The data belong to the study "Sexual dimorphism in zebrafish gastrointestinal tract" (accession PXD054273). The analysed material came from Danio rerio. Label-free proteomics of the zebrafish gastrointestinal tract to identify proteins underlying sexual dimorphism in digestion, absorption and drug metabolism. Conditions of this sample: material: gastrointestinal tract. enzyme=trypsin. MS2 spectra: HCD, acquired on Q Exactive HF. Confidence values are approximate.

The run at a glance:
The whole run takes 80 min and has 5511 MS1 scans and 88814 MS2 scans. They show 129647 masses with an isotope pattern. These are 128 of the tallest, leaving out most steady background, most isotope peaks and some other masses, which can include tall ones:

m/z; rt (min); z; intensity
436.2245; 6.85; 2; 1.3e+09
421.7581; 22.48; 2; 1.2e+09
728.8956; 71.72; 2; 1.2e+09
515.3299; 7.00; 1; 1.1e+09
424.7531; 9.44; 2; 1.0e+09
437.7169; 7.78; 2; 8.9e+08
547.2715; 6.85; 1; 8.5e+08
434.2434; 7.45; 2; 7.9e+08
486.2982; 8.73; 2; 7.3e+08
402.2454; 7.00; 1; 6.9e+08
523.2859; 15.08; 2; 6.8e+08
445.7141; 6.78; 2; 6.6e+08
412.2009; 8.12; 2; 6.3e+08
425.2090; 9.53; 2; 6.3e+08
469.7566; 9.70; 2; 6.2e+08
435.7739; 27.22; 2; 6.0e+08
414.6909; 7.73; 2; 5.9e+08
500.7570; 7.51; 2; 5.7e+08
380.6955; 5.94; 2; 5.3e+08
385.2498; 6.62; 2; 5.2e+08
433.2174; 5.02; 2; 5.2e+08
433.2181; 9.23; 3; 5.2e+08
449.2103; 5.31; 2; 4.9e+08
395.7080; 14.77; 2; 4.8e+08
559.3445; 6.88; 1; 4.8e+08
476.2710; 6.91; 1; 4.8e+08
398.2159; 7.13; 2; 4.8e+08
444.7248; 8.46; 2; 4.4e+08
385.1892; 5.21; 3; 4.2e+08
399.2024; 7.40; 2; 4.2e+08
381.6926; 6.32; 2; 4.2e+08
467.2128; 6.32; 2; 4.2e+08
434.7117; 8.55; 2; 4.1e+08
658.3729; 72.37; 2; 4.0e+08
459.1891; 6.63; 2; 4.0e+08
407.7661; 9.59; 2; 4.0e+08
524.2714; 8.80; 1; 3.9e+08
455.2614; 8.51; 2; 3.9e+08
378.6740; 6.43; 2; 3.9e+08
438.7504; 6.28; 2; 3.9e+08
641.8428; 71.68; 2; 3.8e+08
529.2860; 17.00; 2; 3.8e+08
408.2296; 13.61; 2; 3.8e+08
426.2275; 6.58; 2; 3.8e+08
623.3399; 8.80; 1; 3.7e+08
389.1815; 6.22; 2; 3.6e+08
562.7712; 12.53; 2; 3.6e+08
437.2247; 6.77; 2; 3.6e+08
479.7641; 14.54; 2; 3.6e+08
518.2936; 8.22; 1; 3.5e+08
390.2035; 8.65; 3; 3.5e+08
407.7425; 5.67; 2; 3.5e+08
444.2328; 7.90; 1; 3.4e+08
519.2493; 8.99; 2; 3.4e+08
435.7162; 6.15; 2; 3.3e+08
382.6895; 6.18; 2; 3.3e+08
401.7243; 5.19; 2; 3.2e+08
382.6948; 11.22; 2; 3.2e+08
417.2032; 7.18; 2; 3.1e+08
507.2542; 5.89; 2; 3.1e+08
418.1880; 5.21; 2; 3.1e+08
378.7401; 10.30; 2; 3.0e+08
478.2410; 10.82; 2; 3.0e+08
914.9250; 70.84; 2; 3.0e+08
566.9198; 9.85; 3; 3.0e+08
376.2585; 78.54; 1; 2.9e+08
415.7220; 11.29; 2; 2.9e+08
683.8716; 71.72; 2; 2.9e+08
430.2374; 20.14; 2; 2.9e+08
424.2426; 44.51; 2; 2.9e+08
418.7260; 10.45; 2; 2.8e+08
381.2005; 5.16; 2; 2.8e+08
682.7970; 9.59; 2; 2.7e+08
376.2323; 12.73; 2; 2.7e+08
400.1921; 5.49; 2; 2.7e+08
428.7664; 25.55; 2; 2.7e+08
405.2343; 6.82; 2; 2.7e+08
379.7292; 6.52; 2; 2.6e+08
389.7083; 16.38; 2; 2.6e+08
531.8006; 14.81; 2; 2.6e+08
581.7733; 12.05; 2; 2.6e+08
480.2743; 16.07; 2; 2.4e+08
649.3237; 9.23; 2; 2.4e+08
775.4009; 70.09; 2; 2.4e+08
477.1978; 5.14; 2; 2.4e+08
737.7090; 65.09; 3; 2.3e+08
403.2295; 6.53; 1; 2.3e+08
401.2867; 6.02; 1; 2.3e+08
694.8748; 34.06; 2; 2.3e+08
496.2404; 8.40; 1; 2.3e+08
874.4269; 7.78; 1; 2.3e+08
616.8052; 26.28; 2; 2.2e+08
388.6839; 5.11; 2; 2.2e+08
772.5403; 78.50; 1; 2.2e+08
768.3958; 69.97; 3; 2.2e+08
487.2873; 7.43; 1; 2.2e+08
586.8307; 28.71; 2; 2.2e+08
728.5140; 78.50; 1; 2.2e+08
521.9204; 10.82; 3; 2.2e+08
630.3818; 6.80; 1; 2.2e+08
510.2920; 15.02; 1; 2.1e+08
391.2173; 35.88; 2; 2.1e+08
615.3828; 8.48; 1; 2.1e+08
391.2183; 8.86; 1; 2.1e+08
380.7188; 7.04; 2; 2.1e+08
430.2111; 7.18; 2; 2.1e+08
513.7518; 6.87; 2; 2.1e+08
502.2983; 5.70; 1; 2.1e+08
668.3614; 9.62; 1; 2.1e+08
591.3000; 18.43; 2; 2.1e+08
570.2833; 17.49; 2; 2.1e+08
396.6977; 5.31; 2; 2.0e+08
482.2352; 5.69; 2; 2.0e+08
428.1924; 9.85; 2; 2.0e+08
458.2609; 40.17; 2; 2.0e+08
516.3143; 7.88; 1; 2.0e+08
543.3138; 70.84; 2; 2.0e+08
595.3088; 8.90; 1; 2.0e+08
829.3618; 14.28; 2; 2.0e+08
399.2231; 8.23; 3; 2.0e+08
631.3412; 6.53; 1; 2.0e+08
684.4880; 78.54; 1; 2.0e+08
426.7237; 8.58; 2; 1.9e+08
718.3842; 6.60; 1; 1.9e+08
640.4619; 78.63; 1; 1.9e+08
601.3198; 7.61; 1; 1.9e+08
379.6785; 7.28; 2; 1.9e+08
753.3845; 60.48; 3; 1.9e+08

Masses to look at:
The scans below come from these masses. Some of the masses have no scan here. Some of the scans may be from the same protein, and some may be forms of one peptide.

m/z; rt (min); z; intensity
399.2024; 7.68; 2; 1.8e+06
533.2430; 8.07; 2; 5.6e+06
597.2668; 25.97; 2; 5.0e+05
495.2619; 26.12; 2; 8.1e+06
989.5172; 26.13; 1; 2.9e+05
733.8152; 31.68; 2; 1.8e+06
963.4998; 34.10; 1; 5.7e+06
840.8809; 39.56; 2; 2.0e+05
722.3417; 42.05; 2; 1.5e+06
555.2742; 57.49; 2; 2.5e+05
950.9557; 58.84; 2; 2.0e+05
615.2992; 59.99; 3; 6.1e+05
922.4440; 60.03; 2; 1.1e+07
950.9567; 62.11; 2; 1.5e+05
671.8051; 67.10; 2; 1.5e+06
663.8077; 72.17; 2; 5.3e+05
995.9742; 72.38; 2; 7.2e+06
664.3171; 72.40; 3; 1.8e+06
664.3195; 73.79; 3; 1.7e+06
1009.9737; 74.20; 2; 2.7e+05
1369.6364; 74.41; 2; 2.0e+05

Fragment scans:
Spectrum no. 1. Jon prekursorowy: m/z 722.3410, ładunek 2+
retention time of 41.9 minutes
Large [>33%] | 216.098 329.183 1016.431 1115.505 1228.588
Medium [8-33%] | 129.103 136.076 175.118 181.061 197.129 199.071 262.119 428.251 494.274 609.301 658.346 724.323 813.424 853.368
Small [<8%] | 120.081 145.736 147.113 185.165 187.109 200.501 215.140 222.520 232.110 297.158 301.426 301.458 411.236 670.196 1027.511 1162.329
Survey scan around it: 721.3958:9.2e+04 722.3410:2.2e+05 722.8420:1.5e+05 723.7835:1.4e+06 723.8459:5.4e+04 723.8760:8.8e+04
Sequence: SQLVYEDDYGVR
How sure: 0.99
Fragment assignments: imm Y at 136.076, y1 at 175.118, b2-NH3 at 199.071, b2 at 216.098, b3 at 329.183, b4 at 428.251, y4 at 494.274, y5 at 609.301, y6 at 724.323, y7 at 853.368, y8 at 1016.431, y9 at 1115.505, y10 at 1228.588

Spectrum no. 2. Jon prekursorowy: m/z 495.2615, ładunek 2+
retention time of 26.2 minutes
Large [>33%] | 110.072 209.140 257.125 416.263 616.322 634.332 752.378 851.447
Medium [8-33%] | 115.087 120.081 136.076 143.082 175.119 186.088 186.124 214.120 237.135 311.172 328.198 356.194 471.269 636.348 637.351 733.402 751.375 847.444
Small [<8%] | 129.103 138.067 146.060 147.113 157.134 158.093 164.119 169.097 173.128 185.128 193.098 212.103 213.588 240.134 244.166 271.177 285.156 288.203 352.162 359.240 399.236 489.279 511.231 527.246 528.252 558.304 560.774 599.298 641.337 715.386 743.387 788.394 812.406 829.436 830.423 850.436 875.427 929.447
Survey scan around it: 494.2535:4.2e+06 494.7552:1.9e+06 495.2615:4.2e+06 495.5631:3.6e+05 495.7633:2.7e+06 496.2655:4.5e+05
Sequence: AANVW[Dioxidation]GALR
How sure: 0.90
Fragment assignments: a2 at 115.087, b2 at 143.082, internal AL-CO at 157.134, y1-NH3 at 158.093, y1 at 175.119, internal AL at 185.128, internal AN at 186.088, internal NV-CO at 186.124, internal NV at 214.120, b3 at 257.125, y2-NH3 at 271.177, internal ANV at 285.156, y2 at 288.203, a4 at 328.198, b4 at 356.194, y3 at 359.240, y4-NH3 at 399.236, y4 at 416.263, y5 at 634.332, y6 at 733.402, y7-NH3 at 830.423, y7 at 847.444

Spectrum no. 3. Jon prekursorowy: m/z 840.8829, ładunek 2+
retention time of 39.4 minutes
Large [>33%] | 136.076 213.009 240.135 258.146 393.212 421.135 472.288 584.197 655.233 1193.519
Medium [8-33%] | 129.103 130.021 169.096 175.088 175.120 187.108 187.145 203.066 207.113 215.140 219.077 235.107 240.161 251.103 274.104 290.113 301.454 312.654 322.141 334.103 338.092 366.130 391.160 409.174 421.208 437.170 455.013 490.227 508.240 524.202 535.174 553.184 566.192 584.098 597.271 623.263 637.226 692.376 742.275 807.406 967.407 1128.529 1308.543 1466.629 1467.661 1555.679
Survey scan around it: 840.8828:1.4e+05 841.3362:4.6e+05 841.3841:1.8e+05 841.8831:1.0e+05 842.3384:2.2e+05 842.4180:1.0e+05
Sequence: ITSADPEC[Carbamidomethyl]DGYPSLR
How sure: 0.99
Fragment assignments: imm Y at 136.076, y1 at 175.120, a2 at 187.145, b2 at 215.140, internal SAD at 274.104, y4 at 472.288, y10++ at 597.271, y6 at 692.376, y7 at 807.406, y10 at 1193.519, y11 at 1308.543, y13 at 1466.629

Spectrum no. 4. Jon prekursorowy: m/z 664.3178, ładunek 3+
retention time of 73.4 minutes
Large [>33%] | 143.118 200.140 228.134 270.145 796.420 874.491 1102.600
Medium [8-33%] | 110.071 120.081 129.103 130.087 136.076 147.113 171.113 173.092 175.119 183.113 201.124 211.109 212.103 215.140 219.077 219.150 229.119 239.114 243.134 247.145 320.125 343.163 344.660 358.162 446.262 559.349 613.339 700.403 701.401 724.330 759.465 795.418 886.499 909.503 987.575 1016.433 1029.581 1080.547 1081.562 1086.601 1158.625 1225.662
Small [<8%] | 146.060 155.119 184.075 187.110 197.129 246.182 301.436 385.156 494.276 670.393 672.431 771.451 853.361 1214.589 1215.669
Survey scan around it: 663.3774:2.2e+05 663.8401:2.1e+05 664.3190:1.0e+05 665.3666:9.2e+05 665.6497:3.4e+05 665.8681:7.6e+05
Against scan 1, this peptide measures about 547.26 Da heavier. Shared peaks include scan 1's y1, y4, y6, y7 and y8.
Sequence: GLETFSQLVYEDDYGVR
How sure: 0.90
Fragment assignments: imm F at 120.081, imm Y at 136.076, a2 at 143.118, b2 at 171.113, y1 at 175.119, y4 at 494.276, y6 at 724.330, y7 at 853.361, y8 at 1016.433

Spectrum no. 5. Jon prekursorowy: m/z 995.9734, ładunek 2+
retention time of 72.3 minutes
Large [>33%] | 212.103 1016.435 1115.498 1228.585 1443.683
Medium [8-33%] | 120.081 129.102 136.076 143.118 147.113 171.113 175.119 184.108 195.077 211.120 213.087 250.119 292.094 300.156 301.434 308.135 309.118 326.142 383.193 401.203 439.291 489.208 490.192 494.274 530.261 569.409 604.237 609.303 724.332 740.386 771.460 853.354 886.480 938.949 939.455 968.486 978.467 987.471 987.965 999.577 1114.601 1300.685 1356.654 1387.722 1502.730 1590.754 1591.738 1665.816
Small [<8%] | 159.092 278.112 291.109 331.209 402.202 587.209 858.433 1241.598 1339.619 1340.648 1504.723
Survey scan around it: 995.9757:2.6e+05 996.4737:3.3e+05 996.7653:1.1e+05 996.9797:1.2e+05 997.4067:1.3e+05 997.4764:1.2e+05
The same neutral mass as scan 4, at another charge. The peaks in common include scan 4's b2, y1, y4, y6 and y8.
Sequence: GLETFSQLVYEDDYGVR
How sure: 0.99
Fragment assignments: imm F at 120.081, imm Y at 136.076, a2 at 143.118, b2 at 171.113, y1 at 175.119, b3 at 300.156, y3 at 331.209, b4-H2O at 383.193, b4 at 401.203, y4 at 494.274, b5-H2O at 530.261, y5 at 609.303, y6 at 724.332, b8-H2O at 858.433, precursor-NH3++ at 987.471, precursor-NH3++ 13C at 987.965, y8 at 1016.435, y9 at 1115.498, y10 at 1228.585, y11-NH3 at 1339.619, y11 at 1356.654, y12 at 1443.683, y13 at 1590.754

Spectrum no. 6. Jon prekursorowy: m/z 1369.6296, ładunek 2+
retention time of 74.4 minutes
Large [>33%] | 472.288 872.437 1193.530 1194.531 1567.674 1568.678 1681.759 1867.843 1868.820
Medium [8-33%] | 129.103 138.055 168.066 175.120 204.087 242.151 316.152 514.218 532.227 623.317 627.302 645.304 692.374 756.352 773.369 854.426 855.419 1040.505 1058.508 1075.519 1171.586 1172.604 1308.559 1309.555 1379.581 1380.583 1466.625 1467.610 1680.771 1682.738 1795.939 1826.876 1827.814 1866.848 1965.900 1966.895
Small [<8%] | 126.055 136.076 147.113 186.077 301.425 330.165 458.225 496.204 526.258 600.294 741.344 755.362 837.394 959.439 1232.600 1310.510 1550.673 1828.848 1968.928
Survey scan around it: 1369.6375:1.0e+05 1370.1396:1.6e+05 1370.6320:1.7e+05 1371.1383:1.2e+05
Against scan 3, the neutral mass is about 1057.49 Da heavier. Recurring here: scan 3's y1, y4, y6, y10, y11 and y13.
Sequence: SDLSELQVWITSADPEC[Carbamidomethyl]DGYPSLR
How sure: 0.99
Fragment assignments: imm Y at 136.076, y1 at 175.120, internal LQ at 242.151, b3 at 316.152, internal LSE at 330.165, internal SELQ at 458.225, y4 at 472.288, b5-H2O at 514.218, b5 at 532.227, b6-H2O at 627.302, b6 at 645.304, y6 at 692.374, b7-H2O at 755.362, b7-NH3 at 756.352, b7 at 773.369, b8-H2O at 854.426, b8-NH3 at 855.419, b8 at 872.437, b9-H2O at 1040.505, b9 at 1058.508, b10 at 1171.586, y10 at 1193.530, y10 13C at 1194.531, y11 at 1308.559, y11 13C at 1309.555, y12 at 1379.581, y12 13C at 1380.583, y13 at 1466.625, y14 at 1567.674, y14 13C at 1568.678, y15 at 1680.771, y16 at 1866.848, y17 at 1965.900, y17 13C at 1966.895

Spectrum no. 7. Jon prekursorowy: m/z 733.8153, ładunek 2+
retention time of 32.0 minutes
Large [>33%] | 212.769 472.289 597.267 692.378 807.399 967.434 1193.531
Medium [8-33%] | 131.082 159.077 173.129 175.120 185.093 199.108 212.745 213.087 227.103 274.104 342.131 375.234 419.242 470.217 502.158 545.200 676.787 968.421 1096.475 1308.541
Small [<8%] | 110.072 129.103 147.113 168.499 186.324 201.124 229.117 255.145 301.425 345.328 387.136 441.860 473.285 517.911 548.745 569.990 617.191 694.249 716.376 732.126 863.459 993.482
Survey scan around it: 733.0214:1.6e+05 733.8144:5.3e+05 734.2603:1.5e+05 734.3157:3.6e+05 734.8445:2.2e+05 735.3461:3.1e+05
Compared with scan 3, the neutral mass is about 214.14 Da lighter. Shared peaks include that scan's y1, y4, y6, y7, y10 and y10++.
Sequence: SADPEC[Carbamidomethyl]DGYPSLR
How sure: 0.99
Fragment assignments: a2 at 131.082, b2 at 159.077, internal SL-CO at 173.129, y1 at 175.120, internal PS at 185.093, internal PE-CO at 199.108, internal SL at 201.124, internal DP at 213.087, internal PE at 227.103, b3 at 274.104, internal DPE at 342.131, y3 at 375.234, internal PEC[Carbamidomethyl] at 387.136, y4 at 472.289, internal DPEC[Carbamidomethyl] at 502.158, y9++ at 548.745, y10++ at 597.267, y6 at 692.378, y7 at 807.399, y8 at 967.434, y9 at 1096.475, y10 at 1193.531

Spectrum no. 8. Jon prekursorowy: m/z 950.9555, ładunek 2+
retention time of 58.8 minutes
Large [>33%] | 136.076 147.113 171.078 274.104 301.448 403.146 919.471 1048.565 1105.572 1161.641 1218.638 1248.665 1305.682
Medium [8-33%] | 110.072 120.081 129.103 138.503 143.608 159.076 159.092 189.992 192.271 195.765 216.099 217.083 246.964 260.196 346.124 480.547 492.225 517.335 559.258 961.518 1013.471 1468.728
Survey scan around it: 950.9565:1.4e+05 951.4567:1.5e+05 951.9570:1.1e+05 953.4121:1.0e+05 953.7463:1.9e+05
Sequence: TD[Carbamidomethyl]ESYSLSVDETSAVLK
How sure: 0.25
Other contenders: [Carbamidomethyl]-TDESYSLSVDETSAVLK (prob. 0.20); TDESYSLSVD[Carbamidomethyl]ETSAVLK (prob. 0.10); TDESYSLSVDE[Carbamidomethyl]TSAVLK (prob. 0.10); something unlisted (prob. 0.35)
Fragment assignments for the leading candidate: y1-H2O at 129.103, imm Y at 136.076, y1 at 147.113, internal SA at 159.076, internal ES at 217.083, y2 at 260.196, b2 at 274.104, internal DET at 346.124, b3 at 403.146, y5 at 517.335, y9 at 961.518, y10 at 1048.565, y11 at 1161.641, y12 at 1248.665

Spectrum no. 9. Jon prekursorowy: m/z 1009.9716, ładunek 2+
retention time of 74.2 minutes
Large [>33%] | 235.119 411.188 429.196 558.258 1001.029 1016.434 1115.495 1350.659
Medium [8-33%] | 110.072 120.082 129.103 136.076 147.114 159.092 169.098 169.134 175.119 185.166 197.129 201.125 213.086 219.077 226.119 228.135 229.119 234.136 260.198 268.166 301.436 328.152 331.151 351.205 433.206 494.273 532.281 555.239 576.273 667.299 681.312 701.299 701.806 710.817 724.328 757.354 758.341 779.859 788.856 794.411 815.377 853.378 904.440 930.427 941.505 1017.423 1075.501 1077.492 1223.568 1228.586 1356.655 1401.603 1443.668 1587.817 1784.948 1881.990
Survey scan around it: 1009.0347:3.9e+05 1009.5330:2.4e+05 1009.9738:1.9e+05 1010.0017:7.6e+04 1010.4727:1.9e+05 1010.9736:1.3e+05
Relative to scan 5, this peptide measures about 28.00 Da heavier. Shared peaks include scan 5's y1, y4, y6, y8, y9, y10, y11 and y12. Shifted by that mass: scan 5's b3 to 328.152, b4 to 429.196.
Sequence: [Formyl]-GLETFSQLVYEDDYGVR
How sure: 0.85
Other contenders: something unlisted (prob. 0.15)
Fragment assignments: imm F at 120.082, imm Y at 136.076, y1 at 175.119, b3 at 328.152, b4-H2O at 411.188, b4 at 429.196, y4 at 494.273, y9++ at 558.258, b5 at 576.273, y6 at 724.328, y7 at 853.378, b8 at 904.440, y8 at 1016.434, y9 at 1115.495, y10 at 1228.586, y11 at 1356.655, y12 at 1443.668

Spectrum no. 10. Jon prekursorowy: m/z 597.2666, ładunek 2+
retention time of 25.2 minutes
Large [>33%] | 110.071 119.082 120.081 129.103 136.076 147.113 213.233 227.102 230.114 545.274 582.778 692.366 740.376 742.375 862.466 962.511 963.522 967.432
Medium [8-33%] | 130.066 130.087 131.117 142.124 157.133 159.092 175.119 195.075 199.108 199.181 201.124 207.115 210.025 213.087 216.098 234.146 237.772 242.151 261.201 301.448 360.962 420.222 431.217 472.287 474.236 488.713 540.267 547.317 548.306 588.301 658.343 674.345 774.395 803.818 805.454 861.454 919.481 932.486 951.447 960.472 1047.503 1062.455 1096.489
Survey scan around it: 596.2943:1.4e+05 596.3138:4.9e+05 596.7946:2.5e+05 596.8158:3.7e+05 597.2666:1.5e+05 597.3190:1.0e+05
Against scan 7, the neutral mass is about 273.10 Da lighter. Recurring here: scan 7's y1, y4, y6 and y8.
Sequence: PEC[Carbamidomethyl]DGYPSLR
How sure: 0.80
Other contenders: something unlisted (prob. 0.20)
Fragment assignments: imm Y at 136.076, y1 at 175.119, a2 at 199.108, b2 at 227.102, y4 at 472.287, y6 at 692.366, y8 at 967.432

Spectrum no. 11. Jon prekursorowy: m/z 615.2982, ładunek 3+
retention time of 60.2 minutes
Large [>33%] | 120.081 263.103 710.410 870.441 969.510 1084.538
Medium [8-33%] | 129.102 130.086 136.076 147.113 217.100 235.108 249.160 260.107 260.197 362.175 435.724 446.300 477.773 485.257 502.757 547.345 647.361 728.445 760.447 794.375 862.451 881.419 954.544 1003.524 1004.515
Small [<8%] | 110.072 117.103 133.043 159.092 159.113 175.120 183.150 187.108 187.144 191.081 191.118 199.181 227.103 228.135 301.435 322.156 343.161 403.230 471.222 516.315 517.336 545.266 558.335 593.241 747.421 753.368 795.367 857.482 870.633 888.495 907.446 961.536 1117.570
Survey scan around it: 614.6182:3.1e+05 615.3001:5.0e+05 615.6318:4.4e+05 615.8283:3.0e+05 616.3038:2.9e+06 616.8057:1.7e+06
Sequence: TDESYSLSVDETSAVLK
How sure: 0.90
Fragment assignments: y1-H2O at 129.102, y1-NH3 at 130.086, imm Y at 136.076, y1 at 147.113, y2 at 260.197, y5 at 517.336, y7 at 747.421, y8 at 862.451

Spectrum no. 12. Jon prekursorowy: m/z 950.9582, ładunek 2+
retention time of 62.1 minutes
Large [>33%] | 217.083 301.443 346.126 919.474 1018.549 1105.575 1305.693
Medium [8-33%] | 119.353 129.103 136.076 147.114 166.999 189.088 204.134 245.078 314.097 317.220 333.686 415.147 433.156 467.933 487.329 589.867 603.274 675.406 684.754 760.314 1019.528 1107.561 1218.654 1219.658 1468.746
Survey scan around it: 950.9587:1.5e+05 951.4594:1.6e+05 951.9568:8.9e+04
Sequence: no reliable match

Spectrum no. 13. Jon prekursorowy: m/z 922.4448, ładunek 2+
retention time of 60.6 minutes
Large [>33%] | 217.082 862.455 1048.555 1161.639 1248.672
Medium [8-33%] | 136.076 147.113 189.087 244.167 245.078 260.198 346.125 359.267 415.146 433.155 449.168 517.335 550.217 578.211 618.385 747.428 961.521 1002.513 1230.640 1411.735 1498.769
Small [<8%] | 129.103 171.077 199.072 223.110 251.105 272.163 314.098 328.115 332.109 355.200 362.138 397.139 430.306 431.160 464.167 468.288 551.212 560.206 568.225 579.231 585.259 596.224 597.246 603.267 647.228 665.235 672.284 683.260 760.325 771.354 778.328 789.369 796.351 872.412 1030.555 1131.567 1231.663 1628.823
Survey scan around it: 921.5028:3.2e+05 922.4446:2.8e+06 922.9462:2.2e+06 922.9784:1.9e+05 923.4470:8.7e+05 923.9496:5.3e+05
Same neutral mass as scan 11, at another charge and at about the same time. Shared peaks include scan 11's y1, y2, y5, y7 and y8.
Sequence: TDESYSLSVDETSAVLK
How sure: 0.99
Fragment assignments: y1-H2O at 129.103, imm Y at 136.076, y1 at 147.113, a2 at 189.087, b2-H2O at 199.072, b2 at 217.082, internal SY-CO at 223.110, internal DE at 245.078, internal SY at 251.105, y2 at 260.198, internal DES-H2O at 314.098, b3-H2O at 328.115, internal DES at 332.109, b3 at 346.125, y3 at 359.267, b4-H2O at 415.146, y4 at 430.306, b4 at 433.155, y5 at 517.335, a5 at 568.225, b5-H2O at 578.211, b5 at 596.224, y6 at 618.385, b6 at 683.260, y7 at 747.428, b7-H2O at 778.328, y8 at 862.455, y9 at 961.521, y10 at 1048.555, y11 at 1161.639, y12 at 1248.672, y13 at 1411.735, y14 at 1498.769

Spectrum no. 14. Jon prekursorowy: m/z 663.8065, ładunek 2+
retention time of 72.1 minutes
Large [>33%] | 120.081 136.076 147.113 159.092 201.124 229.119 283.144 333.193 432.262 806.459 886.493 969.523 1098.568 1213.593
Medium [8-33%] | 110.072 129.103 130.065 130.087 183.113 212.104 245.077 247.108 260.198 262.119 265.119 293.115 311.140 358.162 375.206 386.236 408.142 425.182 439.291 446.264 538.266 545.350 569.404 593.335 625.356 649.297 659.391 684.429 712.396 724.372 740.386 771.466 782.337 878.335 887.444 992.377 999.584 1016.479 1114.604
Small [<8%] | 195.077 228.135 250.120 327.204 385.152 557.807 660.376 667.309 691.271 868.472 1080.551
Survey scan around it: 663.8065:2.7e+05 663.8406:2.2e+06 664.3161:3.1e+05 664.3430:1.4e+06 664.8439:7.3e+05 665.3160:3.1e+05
Sequence: YFEYMFGELK
How sure: 0.99
Fragment assignments: imm F at 120.081, y1-H2O at 129.103, y1-NH3 at 130.087, imm Y at 136.076, y1 at 147.113, y2 at 260.198, a2 at 283.144, b2 at 311.140, y4 at 446.264, y5 at 593.335, y6 at 724.372, y7 at 887.444, y8 at 1016.479
Looks chimeric with: IDEYFNIVWK (2+, m/z 663.84): b2 at 229.119, y2 at 333.193, b3 at 358.162, y3 at 432.262, y4 at 545.350, y5 at 659.391, b6 at 782.337, y6 at 806.459, y7 at 969.523, y8 at 1098.568, y9 at 1213.593

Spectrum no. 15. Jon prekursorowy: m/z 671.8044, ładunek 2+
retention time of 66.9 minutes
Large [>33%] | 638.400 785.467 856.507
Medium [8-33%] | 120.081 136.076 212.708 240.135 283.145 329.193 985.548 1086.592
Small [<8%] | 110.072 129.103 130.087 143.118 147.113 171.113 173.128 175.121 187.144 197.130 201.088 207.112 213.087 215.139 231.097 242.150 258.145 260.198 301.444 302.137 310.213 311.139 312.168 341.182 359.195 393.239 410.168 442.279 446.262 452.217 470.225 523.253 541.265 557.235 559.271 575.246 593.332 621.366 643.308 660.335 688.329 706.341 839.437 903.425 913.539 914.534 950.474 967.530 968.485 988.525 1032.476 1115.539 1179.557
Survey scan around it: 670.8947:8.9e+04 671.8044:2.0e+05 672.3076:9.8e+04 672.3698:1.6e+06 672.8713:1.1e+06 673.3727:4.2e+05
Against scan 14, the neutral mass is about 16.00 Da heavier. Recurring here: that scan's b2, y1, y2, y4 and y5. Shifted by that mass: scan 14's y7 to 903.425, y8 to 1032.476.
Sequence: YFEYM[Oxidation]FGELK
How sure: 0.99
Fragment assignments: imm F at 120.081, y1-H2O at 129.103, y1-NH3 at 130.087, imm Y at 136.076, y1 at 147.113, y2 at 260.198, a2 at 283.145, b2 at 311.139, y4 at 446.262, y7++ at 452.217, y5 at 593.332, y7-CH4SO at 839.437, y7 at 903.425, y8 at 1032.476, y9-CH4SO at 1115.539, y9 at 1179.557
Looks chimeric with: GSLTEAFPVLPGR (2+, m/z 672.37): y1 at 175.121, b3 at 258.145, y3 at 329.193, b4 at 359.195, y4 at 442.279, b6 at 559.271, y6 at 638.400, b7 at 706.341, y7 at 785.467, y8 at 856.507, y9 at 985.548, y10 at 1086.592

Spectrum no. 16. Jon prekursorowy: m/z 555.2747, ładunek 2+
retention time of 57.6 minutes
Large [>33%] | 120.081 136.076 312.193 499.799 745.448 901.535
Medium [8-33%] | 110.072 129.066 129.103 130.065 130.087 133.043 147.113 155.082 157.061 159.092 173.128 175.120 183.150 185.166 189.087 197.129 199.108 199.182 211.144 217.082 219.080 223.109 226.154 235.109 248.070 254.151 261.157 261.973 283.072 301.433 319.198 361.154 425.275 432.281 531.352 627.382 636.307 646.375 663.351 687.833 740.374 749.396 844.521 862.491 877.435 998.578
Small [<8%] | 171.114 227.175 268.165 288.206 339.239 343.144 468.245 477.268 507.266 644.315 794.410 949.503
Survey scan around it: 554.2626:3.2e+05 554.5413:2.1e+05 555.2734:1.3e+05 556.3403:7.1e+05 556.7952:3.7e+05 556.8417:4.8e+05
Sequence: C[Carbamidomethyl]SLLENAFR
How sure: 0.99
Fragment assignments: imm F at 120.081, a1 at 133.043, y1 at 175.120, b2 at 248.070, b3-H2O at 343.144, b3 at 361.154, y4 at 507.266, y5 at 636.307, y6 at 749.396, y7 at 862.491, y8 at 949.503

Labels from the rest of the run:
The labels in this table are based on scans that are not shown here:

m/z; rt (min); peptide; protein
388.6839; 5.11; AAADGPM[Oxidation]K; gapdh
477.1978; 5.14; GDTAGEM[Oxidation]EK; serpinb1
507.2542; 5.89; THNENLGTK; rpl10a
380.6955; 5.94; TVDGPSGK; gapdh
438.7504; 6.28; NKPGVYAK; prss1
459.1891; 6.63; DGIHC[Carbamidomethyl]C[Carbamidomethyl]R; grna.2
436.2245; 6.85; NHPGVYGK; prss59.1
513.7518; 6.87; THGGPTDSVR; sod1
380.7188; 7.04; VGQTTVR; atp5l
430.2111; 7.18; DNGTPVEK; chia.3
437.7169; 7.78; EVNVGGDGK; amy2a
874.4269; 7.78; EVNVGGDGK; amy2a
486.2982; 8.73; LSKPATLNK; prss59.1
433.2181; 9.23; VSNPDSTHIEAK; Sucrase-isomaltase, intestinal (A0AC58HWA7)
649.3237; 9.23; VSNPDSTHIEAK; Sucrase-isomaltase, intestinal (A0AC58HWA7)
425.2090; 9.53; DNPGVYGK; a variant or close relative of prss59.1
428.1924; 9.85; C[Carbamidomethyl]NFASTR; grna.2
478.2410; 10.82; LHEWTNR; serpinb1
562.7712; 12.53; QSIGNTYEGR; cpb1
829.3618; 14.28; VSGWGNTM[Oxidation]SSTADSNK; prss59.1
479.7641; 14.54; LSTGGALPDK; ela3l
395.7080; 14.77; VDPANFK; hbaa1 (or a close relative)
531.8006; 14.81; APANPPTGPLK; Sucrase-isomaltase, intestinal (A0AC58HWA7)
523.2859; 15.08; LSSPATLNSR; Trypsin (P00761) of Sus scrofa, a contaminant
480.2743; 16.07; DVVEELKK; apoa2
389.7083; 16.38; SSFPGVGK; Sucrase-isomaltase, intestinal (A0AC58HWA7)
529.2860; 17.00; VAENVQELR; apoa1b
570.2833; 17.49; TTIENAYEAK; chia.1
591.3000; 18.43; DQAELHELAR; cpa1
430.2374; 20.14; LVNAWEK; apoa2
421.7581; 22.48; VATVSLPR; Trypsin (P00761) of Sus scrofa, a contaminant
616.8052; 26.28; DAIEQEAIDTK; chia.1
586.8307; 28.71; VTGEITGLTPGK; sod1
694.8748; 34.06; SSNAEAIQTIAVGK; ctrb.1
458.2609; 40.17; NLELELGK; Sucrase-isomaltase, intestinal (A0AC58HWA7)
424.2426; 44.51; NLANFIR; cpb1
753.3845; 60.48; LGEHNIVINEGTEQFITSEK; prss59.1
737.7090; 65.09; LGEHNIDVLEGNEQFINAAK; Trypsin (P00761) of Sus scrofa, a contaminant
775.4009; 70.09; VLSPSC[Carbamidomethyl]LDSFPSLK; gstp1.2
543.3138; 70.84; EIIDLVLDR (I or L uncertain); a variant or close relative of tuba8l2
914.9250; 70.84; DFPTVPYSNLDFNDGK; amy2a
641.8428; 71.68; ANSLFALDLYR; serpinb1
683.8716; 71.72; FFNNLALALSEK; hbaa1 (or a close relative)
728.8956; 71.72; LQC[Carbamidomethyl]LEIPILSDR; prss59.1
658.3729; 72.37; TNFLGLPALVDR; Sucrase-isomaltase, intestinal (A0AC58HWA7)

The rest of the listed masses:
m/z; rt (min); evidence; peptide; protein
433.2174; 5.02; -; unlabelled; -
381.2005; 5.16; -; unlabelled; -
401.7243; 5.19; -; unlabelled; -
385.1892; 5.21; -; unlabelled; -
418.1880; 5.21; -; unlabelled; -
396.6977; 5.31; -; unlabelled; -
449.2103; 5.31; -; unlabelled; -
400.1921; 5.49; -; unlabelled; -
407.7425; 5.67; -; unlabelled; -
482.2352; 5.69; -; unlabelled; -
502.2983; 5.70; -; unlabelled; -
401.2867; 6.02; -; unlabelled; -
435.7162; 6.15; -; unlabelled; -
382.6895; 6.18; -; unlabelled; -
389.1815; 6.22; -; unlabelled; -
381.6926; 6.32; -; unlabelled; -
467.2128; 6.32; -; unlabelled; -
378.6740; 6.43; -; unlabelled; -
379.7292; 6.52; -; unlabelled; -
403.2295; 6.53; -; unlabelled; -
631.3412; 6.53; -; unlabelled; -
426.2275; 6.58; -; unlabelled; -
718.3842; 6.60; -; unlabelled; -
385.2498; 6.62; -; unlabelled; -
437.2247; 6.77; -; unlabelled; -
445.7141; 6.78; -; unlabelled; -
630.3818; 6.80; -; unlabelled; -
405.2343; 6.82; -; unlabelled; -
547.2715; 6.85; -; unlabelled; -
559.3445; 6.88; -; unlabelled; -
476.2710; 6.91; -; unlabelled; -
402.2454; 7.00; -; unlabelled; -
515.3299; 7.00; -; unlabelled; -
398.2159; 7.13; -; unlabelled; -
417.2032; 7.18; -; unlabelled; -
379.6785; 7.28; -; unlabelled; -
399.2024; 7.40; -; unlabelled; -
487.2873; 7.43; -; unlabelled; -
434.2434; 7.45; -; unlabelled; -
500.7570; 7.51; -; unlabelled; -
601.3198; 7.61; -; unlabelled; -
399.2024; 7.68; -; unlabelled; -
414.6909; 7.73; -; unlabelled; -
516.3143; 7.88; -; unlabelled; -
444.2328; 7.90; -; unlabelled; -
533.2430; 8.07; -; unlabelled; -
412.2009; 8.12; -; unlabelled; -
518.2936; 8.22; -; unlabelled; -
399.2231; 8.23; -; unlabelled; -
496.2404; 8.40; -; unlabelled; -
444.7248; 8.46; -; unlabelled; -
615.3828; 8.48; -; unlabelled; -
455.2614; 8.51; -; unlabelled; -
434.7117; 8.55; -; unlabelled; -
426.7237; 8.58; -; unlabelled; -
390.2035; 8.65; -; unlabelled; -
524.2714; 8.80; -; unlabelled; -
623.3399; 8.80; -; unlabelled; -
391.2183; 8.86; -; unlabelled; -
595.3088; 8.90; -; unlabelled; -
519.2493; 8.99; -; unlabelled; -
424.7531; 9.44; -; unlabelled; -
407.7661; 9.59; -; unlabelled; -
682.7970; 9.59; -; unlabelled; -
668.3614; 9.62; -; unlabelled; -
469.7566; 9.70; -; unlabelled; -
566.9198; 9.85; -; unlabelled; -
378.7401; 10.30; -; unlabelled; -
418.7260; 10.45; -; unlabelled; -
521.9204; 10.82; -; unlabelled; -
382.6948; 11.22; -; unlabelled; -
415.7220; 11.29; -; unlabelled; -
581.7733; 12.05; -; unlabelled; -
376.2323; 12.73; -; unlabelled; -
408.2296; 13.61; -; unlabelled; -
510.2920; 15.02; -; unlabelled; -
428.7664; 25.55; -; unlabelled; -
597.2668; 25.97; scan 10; PEC[Carbamidomethyl]DGYPSLR (uncertain); hexb, if the peptide is right
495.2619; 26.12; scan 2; AANVW[Dioxidation]GALR; hexb
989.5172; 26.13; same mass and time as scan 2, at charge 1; AANVW[Dioxidation]GALR; hexb
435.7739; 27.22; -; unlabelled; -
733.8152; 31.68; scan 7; SADPEC[Carbamidomethyl]DGYPSLR; hexb
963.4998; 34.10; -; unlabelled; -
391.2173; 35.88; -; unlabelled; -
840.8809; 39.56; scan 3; ITSADPEC[Carbamidomethyl]DGYPSLR; hexb
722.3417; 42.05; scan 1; SQLVYEDDYGVR; hexb
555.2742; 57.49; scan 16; C[Carbamidomethyl]SLLENAFR; hexb
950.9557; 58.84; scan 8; TD[Carbamidomethyl]ESYSLSVDETSAVLK (only a guess); hexb, if the peptide is right
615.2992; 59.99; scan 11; TDESYSLSVDETSAVLK; hexb
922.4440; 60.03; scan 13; TDESYSLSVDETSAVLK; hexb
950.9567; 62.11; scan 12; unlabelled; -
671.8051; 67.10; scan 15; YFEYM[Oxidation]FGELK; hexb
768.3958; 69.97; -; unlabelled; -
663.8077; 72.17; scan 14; YFEYMFGELK; hexb
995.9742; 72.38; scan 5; GLETFSQLVYEDDYGVR; hexb
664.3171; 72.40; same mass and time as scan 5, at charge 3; GLETFSQLVYEDDYGVR; hexb
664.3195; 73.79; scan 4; GLETFSQLVYEDDYGVR; hexb
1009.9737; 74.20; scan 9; [Formyl]-GLETFSQLVYEDDYGVR; hexb
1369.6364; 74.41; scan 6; SDLSELQVWITSADPEC[Carbamidomethyl]DGYPSLR; hexb
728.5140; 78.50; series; probably a PEG-type polymer or detergent, one of a series 44.026 Da apart in neutral mass; -
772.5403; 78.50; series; probably a PEG-type polymer or detergent, one of a series 44.026 Da apart in neutral mass; -
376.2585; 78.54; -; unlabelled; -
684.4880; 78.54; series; probably a PEG-type polymer or detergent, one of a series 44.026 Da apart in neutral mass; -
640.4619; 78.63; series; probably a PEG-type polymer or detergent, one of a series 44.026 Da apart in neutral mass; -

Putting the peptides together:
- Scans 1, 2, 3, 4, 5, 6, 7, 9, 11, 13, 14, 15 and 16: 9 peptides of Beta-hexosaminidase (hexb, A2BHD8). These scans cover residues 72-80, 82-91 and 103-169 of its 541 residues. Scans 8 and 10 may belong here too.